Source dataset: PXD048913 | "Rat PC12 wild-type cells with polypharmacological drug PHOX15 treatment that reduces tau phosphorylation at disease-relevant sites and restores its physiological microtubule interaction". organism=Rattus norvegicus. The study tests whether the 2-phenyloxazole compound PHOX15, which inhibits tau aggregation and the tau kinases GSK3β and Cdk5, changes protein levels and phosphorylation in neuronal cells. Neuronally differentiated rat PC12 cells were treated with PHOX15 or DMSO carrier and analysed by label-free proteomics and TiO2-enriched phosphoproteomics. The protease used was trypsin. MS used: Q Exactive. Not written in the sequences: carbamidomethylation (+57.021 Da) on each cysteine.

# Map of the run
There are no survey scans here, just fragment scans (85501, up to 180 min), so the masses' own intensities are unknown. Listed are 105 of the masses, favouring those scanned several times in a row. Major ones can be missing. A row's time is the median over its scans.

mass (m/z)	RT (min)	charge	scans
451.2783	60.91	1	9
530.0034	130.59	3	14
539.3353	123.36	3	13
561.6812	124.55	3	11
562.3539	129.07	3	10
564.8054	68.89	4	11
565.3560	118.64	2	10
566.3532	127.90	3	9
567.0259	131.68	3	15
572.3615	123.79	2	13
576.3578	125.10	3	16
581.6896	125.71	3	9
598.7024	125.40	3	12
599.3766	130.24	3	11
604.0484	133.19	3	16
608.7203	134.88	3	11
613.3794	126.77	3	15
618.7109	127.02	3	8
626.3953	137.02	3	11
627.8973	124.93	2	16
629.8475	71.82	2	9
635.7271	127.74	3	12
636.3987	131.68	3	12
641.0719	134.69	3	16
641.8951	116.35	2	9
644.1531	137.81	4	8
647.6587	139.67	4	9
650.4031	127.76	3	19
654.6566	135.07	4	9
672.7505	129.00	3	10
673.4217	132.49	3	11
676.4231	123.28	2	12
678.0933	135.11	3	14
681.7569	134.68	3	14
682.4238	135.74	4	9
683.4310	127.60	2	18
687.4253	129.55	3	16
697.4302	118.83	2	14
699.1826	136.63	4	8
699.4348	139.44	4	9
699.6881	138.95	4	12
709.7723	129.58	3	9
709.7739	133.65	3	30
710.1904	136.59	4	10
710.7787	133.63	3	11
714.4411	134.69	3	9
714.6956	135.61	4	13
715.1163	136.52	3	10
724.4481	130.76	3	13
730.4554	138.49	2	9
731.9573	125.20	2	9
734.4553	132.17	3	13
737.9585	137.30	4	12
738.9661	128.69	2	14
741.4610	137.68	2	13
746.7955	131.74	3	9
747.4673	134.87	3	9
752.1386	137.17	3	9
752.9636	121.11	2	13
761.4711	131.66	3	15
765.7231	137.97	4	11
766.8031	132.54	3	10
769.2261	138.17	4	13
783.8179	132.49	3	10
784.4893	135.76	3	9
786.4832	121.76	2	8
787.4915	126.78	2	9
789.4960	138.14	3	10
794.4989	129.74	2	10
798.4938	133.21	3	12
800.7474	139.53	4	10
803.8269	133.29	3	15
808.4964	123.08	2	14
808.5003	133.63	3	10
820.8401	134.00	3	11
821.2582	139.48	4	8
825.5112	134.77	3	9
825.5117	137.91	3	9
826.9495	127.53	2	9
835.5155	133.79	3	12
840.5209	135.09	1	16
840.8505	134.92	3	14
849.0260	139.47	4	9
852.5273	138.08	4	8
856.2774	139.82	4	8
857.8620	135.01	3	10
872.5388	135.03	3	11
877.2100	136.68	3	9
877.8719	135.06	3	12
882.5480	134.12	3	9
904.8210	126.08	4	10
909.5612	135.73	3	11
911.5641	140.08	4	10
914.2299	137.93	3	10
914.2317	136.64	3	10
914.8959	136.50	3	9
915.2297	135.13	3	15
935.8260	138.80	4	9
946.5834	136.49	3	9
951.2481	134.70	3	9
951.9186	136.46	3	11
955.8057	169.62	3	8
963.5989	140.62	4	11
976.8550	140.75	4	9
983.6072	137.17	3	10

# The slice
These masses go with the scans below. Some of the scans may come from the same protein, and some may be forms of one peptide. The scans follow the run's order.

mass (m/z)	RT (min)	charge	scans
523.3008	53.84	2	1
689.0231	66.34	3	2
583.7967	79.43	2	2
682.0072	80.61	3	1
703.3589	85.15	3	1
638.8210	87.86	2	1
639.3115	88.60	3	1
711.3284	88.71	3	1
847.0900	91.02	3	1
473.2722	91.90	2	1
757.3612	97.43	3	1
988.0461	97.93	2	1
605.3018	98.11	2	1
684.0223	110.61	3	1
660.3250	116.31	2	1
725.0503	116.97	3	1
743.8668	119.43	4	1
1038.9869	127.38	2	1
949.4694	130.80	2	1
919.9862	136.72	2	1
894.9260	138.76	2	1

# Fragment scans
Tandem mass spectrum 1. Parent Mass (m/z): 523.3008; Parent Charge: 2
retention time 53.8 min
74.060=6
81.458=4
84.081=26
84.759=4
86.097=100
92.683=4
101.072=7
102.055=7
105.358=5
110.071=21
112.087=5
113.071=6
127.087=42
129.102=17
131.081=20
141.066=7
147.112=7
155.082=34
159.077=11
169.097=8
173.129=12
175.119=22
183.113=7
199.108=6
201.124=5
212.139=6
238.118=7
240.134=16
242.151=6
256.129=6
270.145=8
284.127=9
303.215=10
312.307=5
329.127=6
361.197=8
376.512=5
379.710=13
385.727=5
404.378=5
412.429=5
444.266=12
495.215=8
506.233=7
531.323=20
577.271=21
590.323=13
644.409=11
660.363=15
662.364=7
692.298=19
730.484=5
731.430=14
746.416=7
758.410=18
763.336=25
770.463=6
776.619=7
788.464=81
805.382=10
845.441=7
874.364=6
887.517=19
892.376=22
Candidates:
1. GTVGSILDRK	90%
Source protein: ATP-binding cassette sub-family E member 1 (Abce1, A6IYH8)
Labelled peaks:
74.060=6 [imm(T)]
81.458=4 [unknown]
84.081=26 [imm(K-NH3)]
84.759=4 [unknown]
86.097=100 [imm(L/I)]
92.683=4 [unknown]
101.072=7 [unknown]
102.055=7 [unknown]
105.358=5 [unknown]
110.071=21 [unknown]
112.087=5 [imm(R-NH3)]
113.071=6 [unknown]
127.087=42 [unknown]
129.102=17 [y1-H2O]
131.081=20 [a2]
141.066=7 [b2-H2O]
147.112=7 [y1]
155.082=34 [unknown]
159.077=11 [b2]
169.097=8 [unknown]
173.129=12 [unknown]
175.119=22 [unknown]
183.113=7 [unknown]
199.108=6 [unknown]
201.124=5 [unknown]
212.139=6 [unknown]
238.118=7 [unknown]
240.134=16 [b3-H2O]
242.151=6 [unknown]
256.129=6 [unknown]
270.145=8 [unknown]
284.127=9 [unknown]
303.215=10 [y2]
312.307=5 [unknown]
329.127=6 [unknown]
361.197=8 [unknown]
376.512=5 [unknown]
379.710=13 [unknown]
385.727=5 [y7-H2O²⁺]
404.378=5 [unknown]
412.429=5 [unknown]
444.266=12 [y8²⁺]
495.215=8 [unknown]
506.233=7 [unknown]
531.323=20 [y4]
577.271=21 [unknown]
590.323=13 [unknown]
644.409=11 [y5]
660.363=15 [unknown]
662.364=7 [unknown]
692.298=19 [unknown]
730.484=5 [unknown]
731.430=14 [y6]
746.416=7 [unknown]
758.410=18 [unknown]
763.336=25 [unknown]
770.463=6 [y7-H2O]
776.619=7 [unknown]
788.464=81 [y7]
805.382=10 [unknown]
845.441=7 [unknown]
874.364=6 [unknown]
887.517=19 [y8]
892.376=22 [unknown]
Probably co-isolated: GPEADSEWR, 2+, precursor 523.73. Ions: b2 155.082 | y1 175.119 | y2 361.197 | y4 577.271 | y5 692.298 | y6 763.336 | y7 892.376

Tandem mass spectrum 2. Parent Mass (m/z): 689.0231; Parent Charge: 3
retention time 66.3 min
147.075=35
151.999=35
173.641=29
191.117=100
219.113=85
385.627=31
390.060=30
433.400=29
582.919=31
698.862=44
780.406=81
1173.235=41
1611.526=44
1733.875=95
Candidates:
1. AFLSSPDHLNRPINGNGKQ	60%
Source protein: Glutathione S-transferase P (Gstp1, P04906), if the peptide is right
Labelled peaks:
147.075=35 [y1]
151.999=35 [unknown]
173.641=29 [unknown]
191.117=100 [a2]
219.113=85 [b2]
385.627=31 [unknown]
390.060=30 [unknown]
433.400=29 [unknown]
582.919=31 [unknown]
698.862=44 [unknown]
780.406=81 [y14²⁺]
1173.235=41 [unknown]
1611.526=44 [unknown]
1733.875=95 [b16]

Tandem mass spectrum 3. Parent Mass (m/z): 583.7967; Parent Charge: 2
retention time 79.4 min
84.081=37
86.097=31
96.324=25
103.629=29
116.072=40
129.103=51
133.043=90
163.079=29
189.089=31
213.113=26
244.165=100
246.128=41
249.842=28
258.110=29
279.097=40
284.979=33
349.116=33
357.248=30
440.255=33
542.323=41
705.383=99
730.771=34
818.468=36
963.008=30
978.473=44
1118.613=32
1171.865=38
Candidates:
1. STCLYGQLPK	99%
Source protein: Glutathione S-transferase P (Gstp1, P04906)
Labelled peaks:
84.081=37 [imm(K-NH3)]
86.097=31 [imm(L/I)]
96.324=25 [unknown]
103.629=29 [unknown]
116.072=40 [unknown]
129.103=51 [y1-H2O]
133.043=90 [imm(C(cam))]
163.079=29 [unknown]
189.089=31 [b2]
213.113=26 [unknown]
244.165=100 [y2]
246.128=41 [unknown]
249.842=28 [unknown]
258.110=29 [unknown]
279.097=40 [unknown]
284.979=33 [unknown]
349.116=33 [b3]
357.248=30 [y3]
440.255=33 [unknown]
542.323=41 [y5]
705.383=99 [y6]
730.771=34 [unknown]
818.468=36 [y7]
963.008=30 [unknown]
978.473=44 [unknown]
1118.613=32 [unknown]
1171.865=38 [unknown]

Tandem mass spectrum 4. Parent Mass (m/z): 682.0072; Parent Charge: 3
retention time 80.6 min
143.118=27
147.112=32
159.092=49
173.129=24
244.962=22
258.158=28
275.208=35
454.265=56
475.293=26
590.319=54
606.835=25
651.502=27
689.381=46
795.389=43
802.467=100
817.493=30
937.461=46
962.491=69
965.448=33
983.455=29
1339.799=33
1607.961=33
Candidates:
1. VAWVSHDSTVCLVDAEKK	99%
Source protein: Actin-related protein 2/3 complex subunit 1B (Arpc1b, O88656)
Labelled peaks:
143.118=27 [a2]
147.112=32 [y1]
159.092=49 [imm(W)]
173.129=24 [unknown]
244.962=22 [unknown]
258.158=28 [unknown]
275.208=35 [y2]
454.265=56 [unknown]
475.293=26 [y4]
590.319=54 [y5]
606.835=25 [unknown]
651.502=27 [unknown]
689.381=46 [y6]
795.389=43 [b7]
802.467=100 [y7]
817.493=30 [unknown]
937.461=46 [y16²⁺]
962.491=69 [y8]
965.448=33 [b9-H2O]
983.455=29 [b9]
1339.799=33 [unknown]
1607.961=33 [unknown]

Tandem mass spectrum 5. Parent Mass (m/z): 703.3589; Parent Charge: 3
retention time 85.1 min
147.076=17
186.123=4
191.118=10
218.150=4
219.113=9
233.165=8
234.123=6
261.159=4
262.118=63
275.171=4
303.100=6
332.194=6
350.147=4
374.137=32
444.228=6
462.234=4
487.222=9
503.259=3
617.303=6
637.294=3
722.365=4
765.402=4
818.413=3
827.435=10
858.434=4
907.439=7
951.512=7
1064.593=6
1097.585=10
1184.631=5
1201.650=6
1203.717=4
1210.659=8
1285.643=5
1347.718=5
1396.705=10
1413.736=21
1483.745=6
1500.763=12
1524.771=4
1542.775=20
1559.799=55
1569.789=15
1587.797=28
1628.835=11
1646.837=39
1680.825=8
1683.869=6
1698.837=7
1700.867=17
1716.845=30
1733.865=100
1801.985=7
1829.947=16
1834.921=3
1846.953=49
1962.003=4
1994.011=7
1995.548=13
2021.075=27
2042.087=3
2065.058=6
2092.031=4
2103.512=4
Candidates:
1. (+43.01)-AFLSSPDHLNRPINGNGKQ	85%
Source protein: Glutathione S-transferase P (Gstp1, P04906)
Labelled peaks:
147.076=17 [y1]
186.123=4 [int. GK]
191.118=10 [unknown]
218.150=4 [unknown]
219.113=9 [unknown]
233.165=8 [int. FL-CO]
234.123=6 [a2]
261.159=4 [int. FL]
262.118=63 [b2]
275.171=4 [y2]
303.100=6 [unknown]
332.194=6 [y3]
350.147=4 [int. PDH]
374.137=32 [unknown]
444.228=6 [b4-H2O]
462.234=4 [b4]
487.222=9 [unknown]
503.259=3 [y5]
617.303=6 [y6]
637.294=3 [unknown]
722.365=4 [unknown]
765.402=4 [unknown]
818.413=3 [unknown]
827.435=10 [y8]
858.434=4 [y16-H2O²⁺]
907.439=7 [unknown]
951.512=7 [unknown]
1064.593=6 [unknown]
1097.585=10 [y10]
1184.631=5 [unknown]
1201.650=6 [unknown]
1203.717=4 [unknown]
1210.659=8 [y11]
1285.643=5 [unknown]
1347.718=5 [y12]
1396.705=10 [unknown]
1413.736=21 [unknown]
1483.745=6 [unknown]
1500.763=12 [unknown]
1524.771=4 [unknown]
1542.775=20 [y14-NH3]
1559.799=55 [y14]
1569.789=15 [unknown]
1587.797=28 [b14-H2O]
1628.835=11 [y15-H2O]
1646.837=39 [y15]
1680.825=8 [unknown]
1683.869=6 [unknown]
1698.837=7 [unknown]
1700.867=17 [unknown]
1716.845=30 [y16-NH3]
1733.865=100 [y16]
1801.985=7 [unknown]
1829.947=16 [y17-NH3]
1834.921=3 [unknown]
1846.953=49 [y17]
1962.003=4 [b18]
1994.011=7 [y18]
1995.548=13 [unknown]
2021.075=27 [unknown]
2042.087=3 [unknown]
2065.058=6 [unknown]
2092.031=4 [unknown]
2103.512=4 [unknown]

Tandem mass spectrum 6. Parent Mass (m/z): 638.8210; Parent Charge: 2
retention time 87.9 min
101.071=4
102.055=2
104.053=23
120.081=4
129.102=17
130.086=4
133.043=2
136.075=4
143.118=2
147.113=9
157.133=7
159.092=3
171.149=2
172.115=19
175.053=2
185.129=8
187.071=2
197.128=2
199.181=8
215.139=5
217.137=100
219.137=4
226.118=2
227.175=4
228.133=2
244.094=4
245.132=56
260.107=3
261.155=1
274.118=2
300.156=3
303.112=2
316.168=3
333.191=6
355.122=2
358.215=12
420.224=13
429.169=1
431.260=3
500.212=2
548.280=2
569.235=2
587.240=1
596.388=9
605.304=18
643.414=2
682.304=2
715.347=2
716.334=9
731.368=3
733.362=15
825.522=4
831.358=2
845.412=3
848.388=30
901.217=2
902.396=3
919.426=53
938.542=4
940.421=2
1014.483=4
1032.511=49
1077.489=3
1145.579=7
Candidates:
1. MLLADQGQSWK	99%
Source protein: Glutathione S-transferase P (Gstp1, P04906)
Labelled peaks:
101.071=4 [imm(Q)]
102.055=2 [unknown]
104.053=23 [imm(M)]
120.081=4 [unknown]
129.102=17 [y1-H2O]
130.086=4 [y1-NH3]
133.043=2 [unknown]
136.075=4 [unknown]
143.118=2 [unknown]
147.113=9 [y1]
157.133=7 [int. LA-CO]
159.092=3 [imm(W)]
171.149=2 [unknown]
172.115=19 [unknown]
175.053=2 [unknown]
185.129=8 [int. LA]
187.071=2 [int. AD]
197.128=2 [unknown]
199.181=8 [int. LL-CO]
215.139=5 [unknown]
217.137=100 [a2]
219.137=4 [unknown]
226.118=2 [unknown]
227.175=4 [int. LL]
228.133=2 [unknown]
244.094=4 [int. DQ]
245.132=56 [b2]
260.107=3 [unknown]
261.155=1 [unknown]
274.118=2 [int. SW]
300.156=3 [int. LAD]
303.112=2 [unknown]
316.168=3 [y2-NH3]
333.191=6 [y2]
355.122=2 [unknown]
358.215=12 [b3]
420.224=13 [y3]
429.169=1 [int. DQGQ]
431.260=3 [unknown]
500.212=2 [unknown]
548.280=2 [y4]
569.235=2 [unknown]
587.240=1 [unknown]
596.388=9 [unknown]
605.304=18 [y5]
643.414=2 [unknown]
682.304=2 [unknown]
715.347=2 [y6-H2O]
716.334=9 [y6-NH3]
731.368=3 [unknown]
733.362=15 [y6]
825.522=4 [unknown]
831.358=2 [y7-NH3]
845.412=3 [unknown]
848.388=30 [y7]
901.217=2 [unknown]
902.396=3 [y8-NH3]
919.426=53 [y8]
938.542=4 [unknown]
940.421=2 [unknown]
1014.483=4 [unknown]
1032.511=49 [y9]
1077.489=3 [unknown]
1145.579=7 [unknown]

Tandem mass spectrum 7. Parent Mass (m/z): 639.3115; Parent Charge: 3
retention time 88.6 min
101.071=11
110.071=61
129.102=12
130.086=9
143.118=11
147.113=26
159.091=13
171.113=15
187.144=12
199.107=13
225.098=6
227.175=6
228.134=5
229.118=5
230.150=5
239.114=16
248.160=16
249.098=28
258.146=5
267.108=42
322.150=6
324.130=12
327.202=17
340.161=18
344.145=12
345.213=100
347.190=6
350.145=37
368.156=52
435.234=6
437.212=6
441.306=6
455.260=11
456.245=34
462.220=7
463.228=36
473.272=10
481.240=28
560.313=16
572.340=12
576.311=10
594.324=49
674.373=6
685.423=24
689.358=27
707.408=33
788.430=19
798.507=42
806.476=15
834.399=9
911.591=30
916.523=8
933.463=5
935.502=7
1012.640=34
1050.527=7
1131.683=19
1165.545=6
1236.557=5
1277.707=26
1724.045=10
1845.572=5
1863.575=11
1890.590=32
Compared with scan 4, the neutral mass is about 128.09 Da lighter. Shared peaks include scan 4's y1. Shifted by that mass: scan 4's y5 to 462.220 (y4 here), y7 to 674.373 (y6 here), y8 to 834.399 (y7 here).
Candidates:
1. VAWVSHDSTVCLVDAEK	90%
Source protein: Actin-related protein 2/3 complex subunit 1B (Arpc1b, O88656)
Labelled peaks:
101.071=11 [unknown]
110.071=61 [imm(H)]
129.102=12 [y1-H2O]
130.086=9 [y1-NH3]
143.118=11 [a2]
147.113=26 [y1]
159.091=13 [imm(W)]
171.113=15 [b2]
187.144=12 [unknown]
199.107=13 [unknown]
225.098=6 [unknown]
227.175=6 [unknown]
228.134=5 [unknown]
229.118=5 [unknown]
230.150=5 [unknown]
239.114=16 [unknown]
248.160=16 [unknown]
249.098=28 [unknown]
258.146=5 [y2-H2O]
267.108=42 [unknown]
322.150=6 [unknown]
324.130=12 [unknown]
327.202=17 [unknown]
340.161=18 [unknown]
344.145=12 [unknown]
345.213=100 [unknown]
347.190=6 [y3]
350.145=37 [unknown]
368.156=52 [unknown]
435.234=6 [unknown]
437.212=6 [unknown]
441.306=6 [unknown]
455.260=11 [unknown]
456.245=34 [unknown]
462.220=7 [y4]
463.228=36 [unknown]
473.272=10 [unknown]
481.240=28 [unknown]
560.313=16 [unknown]
572.340=12 [unknown]
576.311=10 [unknown]
594.324=49 [unknown]
674.373=6 [y6]
685.423=24 [unknown]
689.358=27 [unknown]
707.408=33 [unknown]
788.430=19 [unknown]
798.507=42 [unknown]
806.476=15 [unknown]
834.399=9 [y7]
911.591=30 [unknown]
916.523=8 [unknown]
933.463=5 [y8]
935.502=7 [unknown]
1012.640=34 [unknown]
1050.527=7 [unknown]
1131.683=19 [unknown]
1165.545=6 [unknown]
1236.557=5 [y11]
1277.707=26 [unknown]
1724.045=10 [unknown]
1845.572=5 [unknown]
1863.575=11 [unknown]
1890.590=32 [unknown]
Probably co-isolated: LDDFVETGNIR, 2+, precursor 639.82. Ions: b2 229.118 | b3 344.145 | y5 560.313 | y6 689.358 | y7 788.430 | y9 1050.527 | y10 1165.545

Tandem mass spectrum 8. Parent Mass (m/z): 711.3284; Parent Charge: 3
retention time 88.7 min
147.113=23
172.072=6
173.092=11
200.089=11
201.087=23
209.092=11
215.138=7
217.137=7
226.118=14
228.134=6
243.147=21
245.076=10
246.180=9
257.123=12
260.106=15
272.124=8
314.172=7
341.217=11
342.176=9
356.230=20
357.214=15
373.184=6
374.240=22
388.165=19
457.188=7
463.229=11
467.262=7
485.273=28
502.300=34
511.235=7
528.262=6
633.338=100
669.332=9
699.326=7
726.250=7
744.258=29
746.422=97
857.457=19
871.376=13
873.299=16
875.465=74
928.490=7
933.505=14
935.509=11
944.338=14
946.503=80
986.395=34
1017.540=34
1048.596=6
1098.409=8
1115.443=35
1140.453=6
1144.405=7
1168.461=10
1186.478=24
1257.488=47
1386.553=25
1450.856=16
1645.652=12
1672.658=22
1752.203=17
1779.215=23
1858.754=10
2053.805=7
Candidates:
1. KNPGMGNGDDEAAELMQQVK	99%
Source protein: Microtubule-associated protein RP/EB family member 1 (Mapre1, Q66HR2)
Labelled peaks:
147.113=23 [y1]
172.072=6 [int. GN]
173.092=11 [int. EA-CO]
200.089=11 [unknown]
201.087=23 [int. EA]
209.092=11 [unknown]
215.138=7 [unknown]
217.137=7 [unknown]
226.118=14 [b2-NH3]
228.134=6 [int. QV]
243.147=21 [b2]
245.076=10 [int. DE]
246.180=9 [y2]
257.123=12 [int. QQ]
260.106=15 [int. MQ]
272.124=8 [int. EAA]
314.172=7 [int. AEL]
341.217=11 [unknown]
342.176=9 [unknown]
356.230=20 [y3-H2O]
357.214=15 [y3-NH3]
373.184=6 [unknown]
374.240=22 [y3]
388.165=19 [int. MQQ]
457.188=7 [int. PGMGN]
463.229=11 [unknown]
467.262=7 [unknown]
485.273=28 [y4-NH3]
502.300=34 [y4]
511.235=7 [b5-NH3]
528.262=6 [b5]
633.338=100 [y5]
669.332=9 [unknown]
699.326=7 [b7]
726.250=7 [unknown]
744.258=29 [unknown]
746.422=97 [y6]
857.457=19 [y7-H2O]
871.376=13 [b9]
873.299=16 [unknown]
875.465=74 [y7]
928.490=7 [y8-H2O]
933.505=14 [unknown]
935.509=11 [unknown]
944.338=14 [unknown]
946.503=80 [y8]
986.395=34 [b10]
1017.540=34 [y9]
1048.596=6 [unknown]
1098.409=8 [b11-NH3]
1115.443=35 [b11]
1140.453=6 [unknown]
1144.405=7 [unknown]
1168.461=10 [b12-H2O]
1186.478=24 [b12]
1257.488=47 [unknown]
1386.553=25 [b14]
1450.856=16 [unknown]
1645.652=12 [unknown]
1672.658=22 [unknown]
1752.203=17 [unknown]
1779.215=23 [unknown]
1858.754=10 [unknown]
2053.805=7 [unknown]

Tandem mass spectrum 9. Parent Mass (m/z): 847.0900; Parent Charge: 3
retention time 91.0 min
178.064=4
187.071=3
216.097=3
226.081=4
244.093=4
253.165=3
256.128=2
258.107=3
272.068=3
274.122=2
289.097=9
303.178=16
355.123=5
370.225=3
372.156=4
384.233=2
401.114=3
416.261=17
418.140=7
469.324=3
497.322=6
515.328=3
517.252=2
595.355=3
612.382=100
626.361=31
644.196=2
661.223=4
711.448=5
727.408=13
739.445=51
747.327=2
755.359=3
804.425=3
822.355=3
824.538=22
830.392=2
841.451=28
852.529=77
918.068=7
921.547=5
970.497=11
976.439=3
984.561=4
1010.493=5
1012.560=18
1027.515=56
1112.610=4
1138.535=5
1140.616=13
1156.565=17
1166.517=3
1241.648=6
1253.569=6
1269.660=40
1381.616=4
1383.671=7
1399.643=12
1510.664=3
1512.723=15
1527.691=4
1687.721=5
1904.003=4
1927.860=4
Candidates:
1. LRNIELICQENEGENDPVLQR	99%
Source protein: Microtubule-associated protein RP/EB family member 1 (Mapre1, Q66HR2)
Labelled peaks:
178.064=4 [unknown]
187.071=3 [int. EG]
216.097=3 [int. EN-CO]
226.081=4 [int. EN-H2O]
244.093=4 [int. EN]
253.165=3 [b2-NH3]
256.128=2 [unknown]
258.107=3 [int. QE]
272.068=3 [unknown]
274.122=2 [int. IC]
289.097=9 [int. CQ]
303.178=16 [y2]
355.123=5 [unknown]
370.225=3 [b6²⁺]
372.156=4 [unknown]
384.233=2 [b3]
401.114=3 [unknown]
416.261=17 [y3]
418.140=7 [int. CQE]
469.324=3 [a4]
497.322=6 [b4]
515.328=3 [y4]
517.252=2 [unknown]
595.355=3 [y5-NH3]
612.382=100 [y5]
626.361=31 [b5]
644.196=2 [unknown]
661.223=4 [unknown]
711.448=5 [a6]
727.408=13 [y6]
739.445=51 [b6]
747.327=2 [unknown]
755.359=3 [unknown]
804.425=3 [unknown]
822.355=3 [unknown]
824.538=22 [a7]
830.392=2 [unknown]
841.451=28 [y7]
852.529=77 [b7]
918.068=7 [unknown]
921.547=5 [unknown]
970.497=11 [y8]
976.439=3 [unknown]
984.561=4 [a8]
1010.493=5 [y9-NH3]
1012.560=18 [b8]
1027.515=56 [y9]
1112.610=4 [unknown]
1138.535=5 [unknown]
1140.616=13 [b9]
1156.565=17 [y10]
1166.517=3 [unknown]
1241.648=6 [unknown]
1253.569=6 [y11-NH3]
1269.660=40 [b10]
1381.616=4 [unknown]
1383.671=7 [unknown]
1399.643=12 [y12]
1510.664=3 [y13-NH3]
1512.723=15 [unknown]
1527.691=4 [y13]
1687.721=5 [y14]
1904.003=4 [unknown]
1927.860=4 [unknown]

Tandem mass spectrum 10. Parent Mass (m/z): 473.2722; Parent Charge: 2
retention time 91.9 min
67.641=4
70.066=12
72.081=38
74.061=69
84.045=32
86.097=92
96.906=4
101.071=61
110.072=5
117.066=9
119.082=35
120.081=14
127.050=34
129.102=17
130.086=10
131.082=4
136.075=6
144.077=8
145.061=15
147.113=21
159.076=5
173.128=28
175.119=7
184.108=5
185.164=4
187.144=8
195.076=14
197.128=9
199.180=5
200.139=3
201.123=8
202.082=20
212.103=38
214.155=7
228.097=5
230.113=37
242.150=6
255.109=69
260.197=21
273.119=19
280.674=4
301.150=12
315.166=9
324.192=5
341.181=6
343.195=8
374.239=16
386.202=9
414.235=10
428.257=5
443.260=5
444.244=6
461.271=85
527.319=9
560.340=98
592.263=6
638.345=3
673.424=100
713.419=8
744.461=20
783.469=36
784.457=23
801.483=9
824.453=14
Candidates:
1. SANLSVGGIK	70%
2. SANLVSGGIK	25%
The order of two neighbouring residues is in doubt.
Source protein: Coiled-coil domain-containing protein 181 (Ccdc181, Q6AYN9), if the peptide is right
Labelled peaks (first sequence):
67.641=4 [unknown]
70.066=12 [unknown]
72.081=38 [imm(V)]
74.061=69 [unknown]
84.045=32 [unknown]
86.097=92 [imm(L/I)]
96.906=4 [unknown]
101.071=61 [unknown]
110.072=5 [unknown]
117.066=9 [unknown]
119.082=35 [unknown]
120.081=14 [unknown]
127.050=34 [unknown]
129.102=17 [y1-H2O]
130.086=10 [y1-NH3]
131.082=4 [a2]
136.075=6 [unknown]
144.077=8 [unknown]
145.061=15 [unknown]
147.113=21 [y1]
159.076=5 [b2]
173.128=28 [unknown]
175.119=7 [unknown]
184.108=5 [unknown]
185.164=4 [unknown]
187.144=8 [unknown]
195.076=14 [unknown]
197.128=9 [unknown]
199.180=5 [unknown]
200.139=3 [unknown]
201.123=8 [unknown]
202.082=20 [unknown]
212.103=38 [unknown]
214.155=7 [unknown]
228.097=5 [unknown]
230.113=37 [unknown]
242.150=6 [unknown]
255.109=69 [b3-H2O]
260.197=21 [y2]
273.119=19 [b3]
280.674=4 [y6²⁺]
301.150=12 [int. SVGG]
315.166=9 [int. NLS]
324.192=5 [unknown]
341.181=6 [unknown]
343.195=8 [unknown]
374.239=16 [y4]
386.202=9 [b4]
414.235=10 [int. NLSV]
428.257=5 [unknown]
443.260=5 [unknown]
444.244=6 [unknown]
461.271=85 [unknown]
527.319=9 [unknown]
560.340=98 [y6]
592.263=6 [unknown]
638.345=3 [unknown]
673.424=100 [y7]
713.419=8 [unknown]
744.461=20 [unknown]
783.469=36 [unknown]
784.457=23 [unknown]
801.483=9 [unknown]
824.453=14 [unknown]

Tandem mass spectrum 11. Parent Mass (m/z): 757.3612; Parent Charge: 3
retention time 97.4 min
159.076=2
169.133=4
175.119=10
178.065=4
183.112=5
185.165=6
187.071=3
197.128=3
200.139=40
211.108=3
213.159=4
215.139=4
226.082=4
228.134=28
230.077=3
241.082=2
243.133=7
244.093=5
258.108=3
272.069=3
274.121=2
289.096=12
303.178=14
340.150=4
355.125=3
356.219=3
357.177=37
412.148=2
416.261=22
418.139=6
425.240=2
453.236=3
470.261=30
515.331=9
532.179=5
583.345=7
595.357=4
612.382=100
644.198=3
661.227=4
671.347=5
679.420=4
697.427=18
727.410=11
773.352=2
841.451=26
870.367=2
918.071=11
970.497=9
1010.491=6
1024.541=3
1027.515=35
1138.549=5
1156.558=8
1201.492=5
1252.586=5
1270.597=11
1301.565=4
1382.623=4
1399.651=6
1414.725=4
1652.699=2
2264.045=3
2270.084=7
Relative to scan 9, this peptide measures about 269.19 Da lighter. The peaks in common include scan 9's y4, y5, y6, y7, y8, y9, y10 and y12. Shifted by that mass: that scan's b4 to 228.134 (b2 here), b5 to 357.177 (b3 here), b6 to 470.261 (b4 here), b7 to 583.345 (b5 here).
Candidates:
1. NIELICQENEGENDPVLQR	99%
Source protein: Microtubule-associated protein RP/EB family member 1 (Mapre1, Q66HR2)
Labelled peaks:
159.076=2 [int. EG-CO]
169.133=4 [int. PV-CO]
175.119=10 [y1]
178.065=4 [unknown]
183.112=5 [unknown]
185.165=6 [int. VL-CO]
187.071=3 [int. EG]
197.128=3 [int. PV]
200.139=40 [a2]
211.108=3 [b2-NH3]
213.159=4 [int. VL]
215.139=4 [int. IE-CO]
226.082=4 [int. EN-H2O]
228.134=28 [b2]
230.077=3 [int. ND]
241.082=2 [unknown]
243.133=7 [int. IE]
244.093=5 [int. EN]
258.108=3 [int. QE]
272.069=3 [unknown]
274.121=2 [int. IC]
289.096=12 [int. CQ]
303.178=14 [y2]
340.150=4 [b3-NH3]
355.125=3 [unknown]
356.219=3 [int. IEL]
357.177=37 [b3]
412.148=2 [unknown]
416.261=22 [y3]
418.139=6 [int. CQE]
425.240=2 [int. DPVL]
453.236=3 [b4-NH3]
470.261=30 [b4]
515.331=9 [y4]
532.179=5 [int. CQEN]
583.345=7 [b5]
595.357=4 [y5-NH3]
612.382=100 [y5]
644.198=3 [unknown]
661.227=4 [unknown]
671.347=5 [unknown]
679.420=4 [unknown]
697.427=18 [unknown]
727.410=11 [y6]
773.352=2 [unknown]
841.451=26 [y7]
870.367=2 [unknown]
918.071=11 [unknown]
970.497=9 [y8]
1010.491=6 [y9-NH3]
1024.541=3 [unknown]
1027.515=35 [y9]
1138.549=5 [y10-H2O]
1156.558=8 [y10]
1201.492=5 [unknown]
1252.586=5 [y11-H2O]
1270.597=11 [y11]
1301.565=4 [unknown]
1382.623=4 [y12-NH3]
1399.651=6 [y12]
1414.725=4 [unknown]
1652.699=2 [unknown]
2264.045=3 [unknown]
2270.084=7 [parent]

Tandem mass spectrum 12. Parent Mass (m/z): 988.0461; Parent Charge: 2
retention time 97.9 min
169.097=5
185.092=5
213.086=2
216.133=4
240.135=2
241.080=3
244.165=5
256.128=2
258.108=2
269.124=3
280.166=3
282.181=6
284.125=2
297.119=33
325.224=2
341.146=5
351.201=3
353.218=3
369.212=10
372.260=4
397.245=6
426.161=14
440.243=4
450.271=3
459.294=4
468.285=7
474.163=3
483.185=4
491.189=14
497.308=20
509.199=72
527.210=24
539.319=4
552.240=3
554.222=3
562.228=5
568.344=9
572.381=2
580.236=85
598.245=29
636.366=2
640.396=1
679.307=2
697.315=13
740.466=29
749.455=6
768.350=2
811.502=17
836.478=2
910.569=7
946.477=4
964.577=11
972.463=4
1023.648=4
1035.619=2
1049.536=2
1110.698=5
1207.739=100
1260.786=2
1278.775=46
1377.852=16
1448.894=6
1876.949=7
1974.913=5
Candidates:
1. (-17.03)-QGQETAVAPSLVAPALSKPK	99%
Source protein: Microtubule-associated protein RP/EB family member 1 (Mapre1, Q66HR2)
Labelled peaks:
169.097=5 [int. AP]
185.092=5 [int. PS]
213.086=2 [unknown]
216.133=4 [int. SK]
240.135=2 [int. APA]
241.080=3 [unknown]
244.165=5 [y2]
256.128=2 [int. APS]
258.108=2 [int. QE]
269.124=3 [a3]
280.166=3 [unknown]
282.181=6 [int. PAL]
284.125=2 [unknown]
297.119=33 [b3]
325.224=2 [unknown]
341.146=5 [unknown]
351.201=3 [unknown]
353.218=3 [int. APAL]
369.212=10 [int. APSL]
372.260=4 [y3]
397.245=6 [int. PSLV]
426.161=14 [b4]
440.243=4 [unknown]
450.271=3 [unknown]
459.294=4 [y4]
468.285=7 [unknown]
474.163=3 [unknown]
483.185=4 [unknown]
491.189=14 [unknown]
497.308=20 [int. PALSK]
509.199=72 [b5-H2O]
527.210=24 [b5]
539.319=4 [unknown]
552.240=3 [unknown]
554.222=3 [unknown]
562.228=5 [unknown]
568.344=9 [unknown]
572.381=2 [y5]
580.236=85 [b6-H2O]
598.245=29 [b6]
636.366=2 [unknown]
640.396=1 [unknown]
679.307=2 [b7-H2O]
697.315=13 [b7]
740.466=29 [y7]
749.455=6 [unknown]
768.350=2 [b8]
811.502=17 [y8]
836.478=2 [unknown]
910.569=7 [y9]
946.477=4 [unknown]
964.577=11 [unknown]
972.463=4 [unknown]
1023.648=4 [y10]
1035.619=2 [unknown]
1049.536=2 [unknown]
1110.698=5 [y11]
1207.739=100 [y12]
1260.786=2 [unknown]
1278.775=46 [y13]
1377.852=16 [y14]
1448.894=6 [y15]
1876.949=7 [unknown]
1974.913=5 [unknown]

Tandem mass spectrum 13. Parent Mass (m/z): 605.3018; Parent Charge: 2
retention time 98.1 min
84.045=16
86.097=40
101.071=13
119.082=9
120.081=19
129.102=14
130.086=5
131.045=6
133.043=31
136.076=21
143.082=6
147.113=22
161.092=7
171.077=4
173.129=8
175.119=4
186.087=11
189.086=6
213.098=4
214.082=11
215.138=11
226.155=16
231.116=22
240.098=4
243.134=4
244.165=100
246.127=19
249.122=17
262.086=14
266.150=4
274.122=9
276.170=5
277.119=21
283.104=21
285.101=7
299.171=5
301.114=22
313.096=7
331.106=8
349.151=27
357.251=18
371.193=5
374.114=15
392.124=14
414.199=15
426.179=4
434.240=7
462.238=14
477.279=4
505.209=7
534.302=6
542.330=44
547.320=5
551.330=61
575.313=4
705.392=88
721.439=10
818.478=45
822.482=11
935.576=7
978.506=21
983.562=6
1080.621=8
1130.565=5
Against scan 3, the neutral mass is about 43.01 Da heavier. Shared peaks include scan 3's y2, y3, y5, y6 and y7. Shifted by that mass: that scan's b3 to 392.124.
Candidates:
1. (+43.01)-STCLYGQLPK	85%
Source protein: Glutathione S-transferase P (Gstp1, P04906)
Labelled peaks:
84.045=16 [imm(Q-NH3)]
86.097=40 [imm(L/I)]
101.071=13 [imm(Q)]
119.082=9 [unknown]
120.081=19 [unknown]
129.102=14 [y1-H2O]
130.086=5 [y1-NH3]
131.045=6 [b1]
133.043=31 [imm(C(cam))]
136.076=21 [imm(Y)]
143.082=6 [unknown]
147.113=22 [y1]
161.092=7 [unknown]
171.077=4 [unknown]
173.129=8 [unknown]
175.119=4 [unknown]
186.087=11 [int. GQ]
189.086=6 [unknown]
213.098=4 [unknown]
214.082=11 [b2-H2O]
215.138=11 [unknown]
226.155=16 [y2-H2O]
231.116=22 [unknown]
240.098=4 [unknown]
243.134=4 [unknown]
244.165=100 [y2]
246.127=19 [int. CL-CO]
249.122=17 [unknown]
262.086=14 [int. TC]
266.150=4 [unknown]
274.122=9 [int. CL]
276.170=5 [unknown]
277.119=21 [unknown]
283.104=21 [unknown]
285.101=7 [unknown]
299.171=5 [int. GQL]
301.114=22 [unknown]
313.096=7 [unknown]
331.106=8 [unknown]
349.151=27 [int. YGQ]
357.251=18 [y3]
371.193=5 [unknown]
374.114=15 [b3-H2O]
392.124=14 [b3]
414.199=15 [unknown]
426.179=4 [unknown]
434.240=7 [unknown]
462.238=14 [int. LYGQ]
477.279=4 [unknown]
505.209=7 [b4]
534.302=6 [unknown]
542.330=44 [y5]
547.320=5 [unknown]
551.330=61 [unknown]
575.313=4 [unknown]
705.392=88 [y6]
721.439=10 [unknown]
818.478=45 [y7]
822.482=11 [unknown]
935.576=7 [unknown]
978.506=21 [y8]
983.562=6 [unknown]
1080.621=8 [unknown]
1130.565=5 [unknown]

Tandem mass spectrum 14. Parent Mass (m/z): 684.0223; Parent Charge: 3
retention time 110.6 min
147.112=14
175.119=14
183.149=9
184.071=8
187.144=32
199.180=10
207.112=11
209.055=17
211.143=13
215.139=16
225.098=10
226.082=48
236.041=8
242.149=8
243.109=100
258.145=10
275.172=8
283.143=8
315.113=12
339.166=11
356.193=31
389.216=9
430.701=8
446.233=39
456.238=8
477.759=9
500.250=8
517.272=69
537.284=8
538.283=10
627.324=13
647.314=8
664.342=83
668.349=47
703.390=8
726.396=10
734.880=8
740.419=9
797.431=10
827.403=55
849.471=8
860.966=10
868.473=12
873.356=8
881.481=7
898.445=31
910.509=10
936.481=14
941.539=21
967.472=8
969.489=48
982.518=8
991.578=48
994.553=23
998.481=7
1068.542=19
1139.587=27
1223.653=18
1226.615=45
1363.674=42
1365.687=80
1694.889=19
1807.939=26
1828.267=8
Candidates:
1. NQLALFHSAVAAYFAGNQK	99%
Source protein: Arfaptin-1 (Arfip1, Q9JHU5)
Labelled peaks:
147.112=14 [y1]
175.119=14 [unknown]
183.149=9 [unknown]
184.071=8 [unknown]
187.144=32 [unknown]
199.180=10 [unknown]
207.112=11 [unknown]
209.055=17 [unknown]
211.143=13 [unknown]
215.139=16 [unknown]
225.098=10 [b2-H2O]
226.082=48 [b2-NH3]
236.041=8 [unknown]
242.149=8 [int. QL]
243.109=100 [b2]
258.145=10 [y2-NH3]
275.172=8 [y2]
283.143=8 [unknown]
315.113=12 [unknown]
339.166=11 [b3-NH3]
356.193=31 [b3]
389.216=9 [y3]
430.701=8 [unknown]
446.233=39 [y4]
456.238=8 [b8²⁺]
477.759=9 [unknown]
500.250=8 [y5-NH3]
517.272=69 [y5]
537.284=8 [unknown]
538.283=10 [unknown]
627.324=13 [unknown]
647.314=8 [y6-NH3]
664.342=83 [y6]
668.349=47 [unknown]
703.390=8 [unknown]
726.396=10 [unknown]
734.880=8 [unknown]
740.419=9 [unknown]
797.431=10 [unknown]
827.403=55 [y7]
849.471=8 [unknown]
860.966=10 [unknown]
868.473=12 [unknown]
873.356=8 [unknown]
881.481=7 [unknown]
898.445=31 [y8]
910.509=10 [unknown]
936.481=14 [unknown]
941.539=21 [unknown]
967.472=8 [unknown]
969.489=48 [y9]
982.518=8 [b9]
991.578=48 [unknown]
994.553=23 [unknown]
998.481=7 [unknown]
1068.542=19 [y10]
1139.587=27 [y11]
1223.653=18 [b12]
1226.615=45 [y12]
1363.674=42 [y13]
1365.687=80 [unknown]
1694.889=19 [y16]
1807.939=26 [y17]
1828.267=8 [unknown]

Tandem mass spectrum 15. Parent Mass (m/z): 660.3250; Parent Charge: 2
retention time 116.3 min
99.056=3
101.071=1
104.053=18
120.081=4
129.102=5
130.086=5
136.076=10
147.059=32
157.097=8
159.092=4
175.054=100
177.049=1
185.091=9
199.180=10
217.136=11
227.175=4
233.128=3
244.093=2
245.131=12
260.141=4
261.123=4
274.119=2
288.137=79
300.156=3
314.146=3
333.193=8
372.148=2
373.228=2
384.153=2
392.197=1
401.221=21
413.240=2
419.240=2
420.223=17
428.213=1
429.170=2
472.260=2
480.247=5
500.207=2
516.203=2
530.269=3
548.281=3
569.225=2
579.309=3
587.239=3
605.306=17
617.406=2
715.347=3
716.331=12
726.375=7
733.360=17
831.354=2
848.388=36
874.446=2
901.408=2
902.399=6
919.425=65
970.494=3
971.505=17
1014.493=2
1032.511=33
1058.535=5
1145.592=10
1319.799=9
Relative to scan 6, the neutral mass is about 43.01 Da heavier. Shared peaks include scan 6's y2, y3, y4, y5, y6, y7, y8 and y9. Shifted by that mass: scan 6's b2 to 288.137, b3 to 401.221.
Candidates:
1. (+43.01)-MLLADQGQSWK	90%
Source protein: Glutathione S-transferase P (Gstp1, P04906)
Labelled peaks:
99.056=3 [unknown]
101.071=1 [imm(Q)]
104.053=18 [imm(M)]
120.081=4 [unknown]
129.102=5 [y1-H2O]
130.086=5 [y1-NH3]
136.076=10 [unknown]
147.059=32 [a1]
157.097=8 [unknown]
159.092=4 [imm(W)]
175.054=100 [b1]
177.049=1 [unknown]
185.091=9 [unknown]
199.180=10 [int. LL-CO]
217.136=11 [unknown]
227.175=4 [int. LL]
233.128=3 [unknown]
244.093=2 [int. DQ]
245.131=12 [unknown]
260.141=4 [a2]
261.123=4 [unknown]
274.119=2 [int. SW]
288.137=79 [b2]
300.156=3 [int. LAD]
314.146=3 [int. QGQ]
333.193=8 [y2]
372.148=2 [int. ADQG]
373.228=2 [a3]
384.153=2 [unknown]
392.197=1 [unknown]
401.221=21 [b3]
413.240=2 [int. LLAD]
419.240=2 [unknown]
420.223=17 [y3]
428.213=1 [int. LADQ]
429.170=2 [int. DQGQ]
472.260=2 [b4]
480.247=5 [unknown]
500.207=2 [unknown]
516.203=2 [unknown]
530.269=3 [y4-H2O]
548.281=3 [y4]
569.225=2 [unknown]
579.309=3 [unknown]
587.239=3 [unknown]
605.306=17 [y5]
617.406=2 [unknown]
715.347=3 [b6]
716.331=12 [y6-NH3]
726.375=7 [unknown]
733.360=17 [y6]
831.354=2 [y7-NH3]
848.388=36 [y7]
874.446=2 [unknown]
901.408=2 [y8-H2O]
902.399=6 [y8-NH3]
919.425=65 [y8]
970.494=3 [unknown]
971.505=17 [unknown]
1014.493=2 [y9-H2O]
1032.511=33 [y9]
1058.535=5 [unknown]
1145.592=10 [y10]
1319.799=9 [unknown]

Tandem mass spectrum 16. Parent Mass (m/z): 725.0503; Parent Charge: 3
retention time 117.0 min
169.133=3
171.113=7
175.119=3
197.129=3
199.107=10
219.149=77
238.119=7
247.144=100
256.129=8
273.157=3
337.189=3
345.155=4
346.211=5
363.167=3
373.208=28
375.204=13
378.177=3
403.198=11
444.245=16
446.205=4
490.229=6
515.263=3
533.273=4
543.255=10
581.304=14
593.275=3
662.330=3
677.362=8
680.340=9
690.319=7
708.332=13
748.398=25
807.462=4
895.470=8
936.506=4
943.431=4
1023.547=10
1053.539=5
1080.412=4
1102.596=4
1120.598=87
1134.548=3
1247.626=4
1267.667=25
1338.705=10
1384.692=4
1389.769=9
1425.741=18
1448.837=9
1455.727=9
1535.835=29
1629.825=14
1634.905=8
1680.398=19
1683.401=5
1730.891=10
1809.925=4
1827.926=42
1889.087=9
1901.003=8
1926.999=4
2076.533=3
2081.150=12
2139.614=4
Candidates:
1. VFVPTGFSAFPSELLHAPEK	99%
Source protein: Epoxide hydrolase 1 (Ephx1, P07687)
Labelled peaks:
169.133=3 [int. VP-CO]
171.113=7 [int. PT-CO]
175.119=3 [unknown]
197.129=3 [int. VP]
199.107=10 [int. PT]
219.149=77 [a2]
238.119=7 [int. PTG-H2O]
247.144=100 [b2]
256.129=8 [int. PTG]
273.157=3 [unknown]
337.189=3 [unknown]
345.155=4 [unknown]
346.211=5 [b3]
363.167=3 [int. GFSA]
373.208=28 [y3]
375.204=13 [unknown]
378.177=3 [unknown]
403.198=11 [int. PTGF]
444.245=16 [y4]
446.205=4 [unknown]
490.229=6 [int. PTGFS]
515.263=3 [unknown]
533.273=4 [unknown]
543.255=10 [unknown]
581.304=14 [y5]
593.275=3 [unknown]
662.330=3 [unknown]
677.362=8 [y6-NH3]
680.340=9 [unknown]
690.319=7 [unknown]
708.332=13 [unknown]
748.398=25 [b7]
807.462=4 [unknown]
895.470=8 [unknown]
936.506=4 [y8]
943.431=4 [unknown]
1023.547=10 [y9]
1053.539=5 [b10]
1080.412=4 [unknown]
1102.596=4 [y10-H2O]
1120.598=87 [y10]
1134.548=3 [unknown]
1247.626=4 [unknown]
1267.667=25 [y11]
1338.705=10 [y12]
1384.692=4 [unknown]
1389.769=9 [unknown]
1425.741=18 [y13]
1448.837=9 [unknown]
1455.727=9 [unknown]
1535.835=29 [unknown]
1629.825=14 [y15]
1634.905=8 [unknown]
1680.398=19 [unknown]
1683.401=5 [unknown]
1730.891=10 [unknown]
1809.925=4 [y17-H2O]
1827.926=42 [y17]
1889.087=9 [unknown]
1901.003=8 [unknown]
1926.999=4 [y18]
2076.533=3 [unknown]
2081.150=12 [unknown]
2139.614=4 [unknown]

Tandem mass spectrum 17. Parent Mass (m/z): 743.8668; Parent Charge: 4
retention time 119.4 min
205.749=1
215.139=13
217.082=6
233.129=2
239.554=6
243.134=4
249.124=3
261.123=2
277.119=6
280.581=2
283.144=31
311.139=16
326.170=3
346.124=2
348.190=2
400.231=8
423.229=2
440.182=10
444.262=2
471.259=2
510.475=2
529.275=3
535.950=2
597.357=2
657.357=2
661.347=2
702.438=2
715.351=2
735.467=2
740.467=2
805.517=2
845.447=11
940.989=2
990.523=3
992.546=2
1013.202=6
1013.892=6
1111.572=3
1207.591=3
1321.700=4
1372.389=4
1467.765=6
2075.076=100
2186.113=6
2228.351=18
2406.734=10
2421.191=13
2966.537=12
Candidates:
1. YFEITDEPPYIHFLNTFTSKEPQR	90%
Source protein: Coronin-1B (Coro1b, O89046)
Labelled peaks:
205.749=1 [unknown]
215.139=13 [int. IT]
217.082=6 [int. TD]
233.129=2 [int. PY-CO]
239.554=6 [unknown]
243.134=4 [int. EI]
249.124=3 [int. TF]
261.123=2 [int. PY]
277.119=6 [int. FE]
280.581=2 [unknown]
283.144=31 [a2]
311.139=16 [b2]
326.170=3 [unknown]
346.124=2 [int. TDE]
348.190=2 [unknown]
400.231=8 [y3]
423.229=2 [y7²⁺]
440.182=10 [b3]
444.262=2 [unknown]
471.259=2 [int. PPYI]
510.475=2 [unknown]
529.275=3 [y4]
535.950=2 [unknown]
597.357=2 [unknown]
657.357=2 [unknown]
661.347=2 [unknown]
702.438=2 [unknown]
715.351=2 [unknown]
735.467=2 [unknown]
740.467=2 [unknown]
805.517=2 [unknown]
845.447=11 [y7]
940.989=2 [y15²⁺]
990.523=3 [unknown]
992.546=2 [unknown]
1013.202=6 [unknown]
1013.892=6 [unknown]
1111.572=3 [unknown]
1207.591=3 [unknown]
1321.700=4 [unknown]
1372.389=4 [unknown]
1467.765=6 [y12]
2075.076=100 [y17]
2186.113=6 [y18-H2O]
2228.351=18 [unknown]
2406.734=10 [unknown]
2421.191=13 [unknown]
2966.537=12 [unknown]

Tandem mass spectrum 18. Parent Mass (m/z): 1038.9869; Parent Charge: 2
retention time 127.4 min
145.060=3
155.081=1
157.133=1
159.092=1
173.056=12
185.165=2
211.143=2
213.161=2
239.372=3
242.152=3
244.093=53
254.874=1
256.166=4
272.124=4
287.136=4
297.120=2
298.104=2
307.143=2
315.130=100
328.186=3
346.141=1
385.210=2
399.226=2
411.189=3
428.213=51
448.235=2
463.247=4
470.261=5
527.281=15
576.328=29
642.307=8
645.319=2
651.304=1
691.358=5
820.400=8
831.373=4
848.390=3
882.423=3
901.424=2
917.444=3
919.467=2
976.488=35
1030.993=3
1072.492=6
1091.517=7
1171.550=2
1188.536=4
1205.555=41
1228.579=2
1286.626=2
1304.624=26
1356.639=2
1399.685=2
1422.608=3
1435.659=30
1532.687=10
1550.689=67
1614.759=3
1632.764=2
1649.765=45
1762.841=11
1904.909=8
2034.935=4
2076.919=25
Candidates:
1. (+43.01)-EAALVDMVNDGVEDLRCK	90%
Source protein: Glutathione S-transferase P (Gstp1, P04906)
Labelled peaks:
145.060=3 [a1]
155.081=1 [unknown]
157.133=1 [unknown]
159.092=1 [unknown]
173.056=12 [b1]
185.165=2 [int. LV-CO]
211.143=2 [unknown]
213.161=2 [int. LV]
239.372=3 [unknown]
242.152=3 [unknown]
244.093=53 [b2]
254.874=1 [unknown]
256.166=4 [int. AAL]
272.124=4 [int. DGV]
287.136=4 [a3]
297.120=2 [b3-H2O]
298.104=2 [unknown]
307.143=2 [y2]
315.130=100 [b3]
328.186=3 [int. LVD]
346.141=1 [int. VDM]
385.210=2 [unknown]
399.226=2 [int. ALVD]
411.189=3 [unknown]
428.213=51 [b4]
448.235=2 [unknown]
463.247=4 [y3]
470.261=5 [unknown]
527.281=15 [b5]
576.328=29 [y4]
642.307=8 [b6]
645.319=2 [unknown]
651.304=1 [unknown]
691.358=5 [y5]
820.400=8 [y6]
831.373=4 [unknown]
848.390=3 [unknown]
882.423=3 [unknown]
901.424=2 [unknown]
917.444=3 [y16²⁺]
919.467=2 [y7]
976.488=35 [y8]
1030.993=3 [unknown]
1072.492=6 [unknown]
1091.517=7 [y9]
1171.550=2 [unknown]
1188.536=4 [y10-NH3]
1205.555=41 [y10]
1228.579=2 [unknown]
1286.626=2 [y11-H2O]
1304.624=26 [y11]
1356.639=2 [unknown]
1399.685=2 [unknown]
1422.608=3 [unknown]
1435.659=30 [y12]
1532.687=10 [y13-H2O]
1550.689=67 [y13]
1614.759=3 [unknown]
1632.764=2 [unknown]
1649.765=45 [y14]
1762.841=11 [y15]
1904.909=8 [y17]
2034.935=4 [unknown]
2076.919=25 [unknown]

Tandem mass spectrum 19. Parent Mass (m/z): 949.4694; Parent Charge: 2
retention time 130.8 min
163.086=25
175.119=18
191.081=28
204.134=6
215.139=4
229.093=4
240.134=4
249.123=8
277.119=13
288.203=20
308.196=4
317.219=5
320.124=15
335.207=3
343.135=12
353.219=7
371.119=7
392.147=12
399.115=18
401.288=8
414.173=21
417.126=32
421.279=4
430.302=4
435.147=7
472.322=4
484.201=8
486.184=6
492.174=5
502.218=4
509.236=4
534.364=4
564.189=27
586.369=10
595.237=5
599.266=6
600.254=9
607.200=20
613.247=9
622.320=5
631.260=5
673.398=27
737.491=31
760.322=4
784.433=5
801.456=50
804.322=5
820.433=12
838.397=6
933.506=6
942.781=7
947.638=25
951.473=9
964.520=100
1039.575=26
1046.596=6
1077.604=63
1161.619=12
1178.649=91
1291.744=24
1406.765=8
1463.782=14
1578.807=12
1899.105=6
Candidates:
1. (+43.01)-FEDGDLTLYQSNAILR	90%
Source protein: Glutathione S-transferase P (Gstp1, P04906)
Labelled peaks:
163.086=25 [a1]
175.119=18 [y1]
191.081=28 [b1]
204.134=6 [unknown]
215.139=4 [int. LT]
229.093=4 [unknown]
240.134=4 [unknown]
249.123=8 [unknown]
277.119=13 [unknown]
288.203=20 [y2]
308.196=4 [unknown]
317.219=5 [unknown]
320.124=15 [b2]
335.207=3 [unknown]
343.135=12 [unknown]
353.219=7 [unknown]
371.119=7 [unknown]
392.147=12 [unknown]
399.115=18 [unknown]
401.288=8 [y3]
414.173=21 [unknown]
417.126=32 [int. EDGD]
421.279=4 [unknown]
430.302=4 [unknown]
435.147=7 [b3]
472.322=4 [y4]
484.201=8 [unknown]
486.184=6 [unknown]
492.174=5 [b4]
502.218=4 [unknown]
509.236=4 [unknown]
534.364=4 [unknown]
564.189=27 [unknown]
586.369=10 [y5]
595.237=5 [unknown]
599.266=6 [unknown]
600.254=9 [unknown]
607.200=20 [b5]
613.247=9 [unknown]
622.320=5 [unknown]
631.260=5 [unknown]
673.398=27 [y6]
737.491=31 [unknown]
760.322=4 [unknown]
784.433=5 [y7-NH3]
801.456=50 [y7]
804.322=5 [unknown]
820.433=12 [unknown]
838.397=6 [unknown]
933.506=6 [unknown]
942.781=7 [unknown]
947.638=25 [unknown]
951.473=9 [unknown]
964.520=100 [y8]
1039.575=26 [unknown]
1046.596=6 [unknown]
1077.604=63 [y9]
1161.619=12 [y10-NH3]
1178.649=91 [y10]
1291.744=24 [y11]
1406.765=8 [y12]
1463.782=14 [y13]
1578.807=12 [y14]
1899.105=6 [unknown]

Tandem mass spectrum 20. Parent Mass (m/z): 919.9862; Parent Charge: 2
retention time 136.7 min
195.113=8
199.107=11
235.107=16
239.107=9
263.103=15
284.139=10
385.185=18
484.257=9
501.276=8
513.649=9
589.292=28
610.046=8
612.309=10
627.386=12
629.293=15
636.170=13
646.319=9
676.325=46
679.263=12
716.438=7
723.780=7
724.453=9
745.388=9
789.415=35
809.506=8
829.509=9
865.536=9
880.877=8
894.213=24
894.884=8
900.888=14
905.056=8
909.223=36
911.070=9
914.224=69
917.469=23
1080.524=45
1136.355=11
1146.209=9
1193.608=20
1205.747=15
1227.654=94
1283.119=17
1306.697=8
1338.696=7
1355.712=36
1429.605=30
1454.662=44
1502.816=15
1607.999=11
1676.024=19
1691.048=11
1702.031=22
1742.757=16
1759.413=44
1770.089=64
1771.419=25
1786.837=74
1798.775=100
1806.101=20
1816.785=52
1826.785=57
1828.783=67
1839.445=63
Candidates:
1. TPWVQPLLMDLSPWR	90%
Source protein: Vitamin K-dependent gamma-carboxylase (Ggcx, O88496)
Labelled peaks:
195.113=8 [unknown]
199.107=11 [b2]
235.107=16 [unknown]
239.107=9 [unknown]
263.103=15 [unknown]
284.139=10 [unknown]
385.185=18 [b3]
484.257=9 [b4]
501.276=8 [unknown]
513.649=9 [unknown]
589.292=28 [unknown]
610.046=8 [unknown]
612.309=10 [b5]
627.386=12 [unknown]
629.293=15 [unknown]
636.170=13 [unknown]
646.319=9 [unknown]
676.325=46 [unknown]
679.263=12 [unknown]
716.438=7 [unknown]
723.780=7 [unknown]
724.453=9 [unknown]
745.388=9 [unknown]
789.415=35 [unknown]
809.506=8 [unknown]
829.509=9 [unknown]
865.536=9 [unknown]
880.877=8 [unknown]
894.213=24 [unknown]
894.884=8 [unknown]
900.888=14 [unknown]
905.056=8 [unknown]
909.223=36 [unknown]
911.070=9 [unknown]
914.224=69 [unknown]
917.469=23 [unknown]
1080.524=45 [unknown]
1136.355=11 [unknown]
1146.209=9 [unknown]
1193.608=20 [unknown]
1205.747=15 [unknown]
1227.654=94 [y10]
1283.119=17 [unknown]
1306.697=8 [unknown]
1338.696=7 [y11-NH3]
1355.712=36 [y11]
1429.605=30 [unknown]
1454.662=44 [unknown]
1502.816=15 [unknown]
1607.999=11 [unknown]
1676.024=19 [unknown]
1691.048=11 [unknown]
1702.031=22 [unknown]
1742.757=16 [unknown]
1759.413=44 [unknown]
1770.089=64 [unknown]
1771.419=25 [unknown]
1786.837=74 [unknown]
1798.775=100 [unknown]
1806.101=20 [unknown]
1816.785=52 [unknown]
1826.785=57 [unknown]
1828.783=67 [unknown]
1839.445=63 [unknown]
Probably co-isolated: ANFAELVLVDPSPVLIYQISPSETR, 3+, precursor 920.16. Ions: y5 589.292 | b6 646.319 | y6 676.325 | b7 745.388 | y8 917.469 | y9 1080.524 | y10 1193.608 | y11 1306.697 | y13 1502.816

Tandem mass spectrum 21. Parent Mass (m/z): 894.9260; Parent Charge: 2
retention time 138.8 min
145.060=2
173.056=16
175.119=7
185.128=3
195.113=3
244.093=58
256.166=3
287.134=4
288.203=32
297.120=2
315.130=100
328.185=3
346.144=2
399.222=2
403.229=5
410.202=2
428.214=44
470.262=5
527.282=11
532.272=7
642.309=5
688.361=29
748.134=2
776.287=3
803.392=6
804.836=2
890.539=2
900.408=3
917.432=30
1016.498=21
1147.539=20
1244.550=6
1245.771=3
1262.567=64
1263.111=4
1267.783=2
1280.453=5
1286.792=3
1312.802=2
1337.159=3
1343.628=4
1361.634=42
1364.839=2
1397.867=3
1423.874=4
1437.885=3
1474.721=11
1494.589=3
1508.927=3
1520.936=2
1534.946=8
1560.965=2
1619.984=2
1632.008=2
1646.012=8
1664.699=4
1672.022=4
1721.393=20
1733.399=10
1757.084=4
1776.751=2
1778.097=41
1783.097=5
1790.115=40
Compared with scan 18, this peptide measures about 288.12 Da lighter. Recurring here: that scan's b1, b2, b3, b4, b5 and b6. Shifted by that mass: that scan's y3 to 175.119 (y1 here), y4 to 288.203 (y2 here), y5 to 403.229 (y3 here), y6 to 532.272 (y4 here), y8 to 688.361 (y6 here).
Candidates:
1. (+43.01)-EAALVDMVNDGVEDLR	90%
Source protein: Glutathione S-transferase P (Gstp1, P04906)
Labelled peaks:
145.060=2 [a1]
173.056=16 [b1]
175.119=7 [y1]
185.128=3 [int. AL]
195.113=3 [unknown]
244.093=58 [b2]
256.166=3 [int. AAL]
287.134=4 [a3]
288.203=32 [y2]
297.120=2 [b3-H2O]
315.130=100 [b3]
328.185=3 [int. LVD]
346.144=2 [int. VDM]
399.222=2 [int. ALVD]
403.229=5 [y3]
410.202=2 [b4-H2O]
428.214=44 [b4]
470.262=5 [unknown]
527.282=11 [b5]
532.272=7 [y4]
642.309=5 [b6]
688.361=29 [y6]
748.134=2 [unknown]
776.287=3 [unknown]
803.392=6 [y7]
804.836=2 [unknown]
890.539=2 [unknown]
900.408=3 [y8-NH3]
917.432=30 [y8]
1016.498=21 [y9]
1147.539=20 [y10]
1244.550=6 [y11-H2O]
1245.771=3 [unknown]
1262.567=64 [y11]
1263.111=4 [unknown]
1267.783=2 [unknown]
1280.453=5 [unknown]
1286.792=3 [unknown]
1312.802=2 [unknown]
1337.159=3 [unknown]
1343.628=4 [y12-H2O]
1361.634=42 [y12]
1364.839=2 [unknown]
1397.867=3 [unknown]
1423.874=4 [unknown]
1437.885=3 [unknown]
1474.721=11 [y13]
1494.589=3 [unknown]
1508.927=3 [unknown]
1520.936=2 [unknown]
1534.946=8 [unknown]
1560.965=2 [unknown]
1619.984=2 [unknown]
1632.008=2 [unknown]
1646.012=8 [unknown]
1664.699=4 [unknown]
1672.022=4 [unknown]
1721.393=20 [unknown]
1733.399=10 [unknown]
1757.084=4 [unknown]
1776.751=2 [unknown]
1778.097=41 [unknown]
1783.097=5 [unknown]
1790.115=40 [unknown]

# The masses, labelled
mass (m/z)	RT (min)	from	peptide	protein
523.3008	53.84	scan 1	GTVGSILDRK	Abce1
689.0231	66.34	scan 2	AFLSSPDHLNRPINGNGKQ (uncertain)	Gstp1, if the peptide is right
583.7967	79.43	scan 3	STCLYGQLPK	Gstp1
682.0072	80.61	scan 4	VAWVSHDSTVCLVDAEKK	Arpc1b
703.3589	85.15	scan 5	(+43.01)-AFLSSPDHLNRPINGNGKQ	Gstp1
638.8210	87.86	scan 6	MLLADQGQSWK	Gstp1
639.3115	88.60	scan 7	VAWVSHDSTVCLVDAEK	Arpc1b
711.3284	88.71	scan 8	KNPGMGNGDDEAAELMQQVK	Mapre1
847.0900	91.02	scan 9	LRNIELICQENEGENDPVLQR	Mapre1
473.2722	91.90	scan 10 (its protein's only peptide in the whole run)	SANLSVGGIK (uncertain)	Ccdc181, if the peptide is right (rests on one peptide)
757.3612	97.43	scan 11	NIELICQENEGENDPVLQR	Mapre1
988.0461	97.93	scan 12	(-17.03)-QGQETAVAPSLVAPALSKPK	Mapre1
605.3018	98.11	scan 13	(+43.01)-STCLYGQLPK	Gstp1
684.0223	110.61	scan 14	NQLALFHSAVAAYFAGNQK	Arfip1
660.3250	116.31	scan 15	(+43.01)-MLLADQGQSWK	Gstp1
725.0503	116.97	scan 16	VFVPTGFSAFPSELLHAPEK	Ephx1
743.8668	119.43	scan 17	YFEITDEPPYIHFLNTFTSKEPQR	Coro1b
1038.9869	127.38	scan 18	(+43.01)-EAALVDMVNDGVEDLRCK	Gstp1
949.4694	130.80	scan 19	(+43.01)-FEDGDLTLYQSNAILR	Gstp1
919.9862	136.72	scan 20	TPWVQPLLMDLSPWR	Ggcx
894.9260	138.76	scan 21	(+43.01)-EAALVDMVNDGVEDLR	Gstp1

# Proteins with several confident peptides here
- Scans 3, 5, 6, 13, 15, 18, 19 and 21: 6 peptides of Glutathione S-transferase P (Gstp1, P04906). These scans cover residues 20-30, 46-71, 86-103 and 192-210 of its 210 residues. Scan 2 may belong here too.
- Scans 4 and 7: 2 peptides of Actin-related protein 2/3 complex subunit 1B (Arpc1b, O88656). These scans cover residues 217-234 of its 372 residues.
- Scans 8, 9, 11 and 12: 4 peptides of Microtubule-associated protein RP/EB family member 1 (Mapre1, Q66HR2). These scans cover residues 131-150, 182-201 and 221-241 of its 268 residues.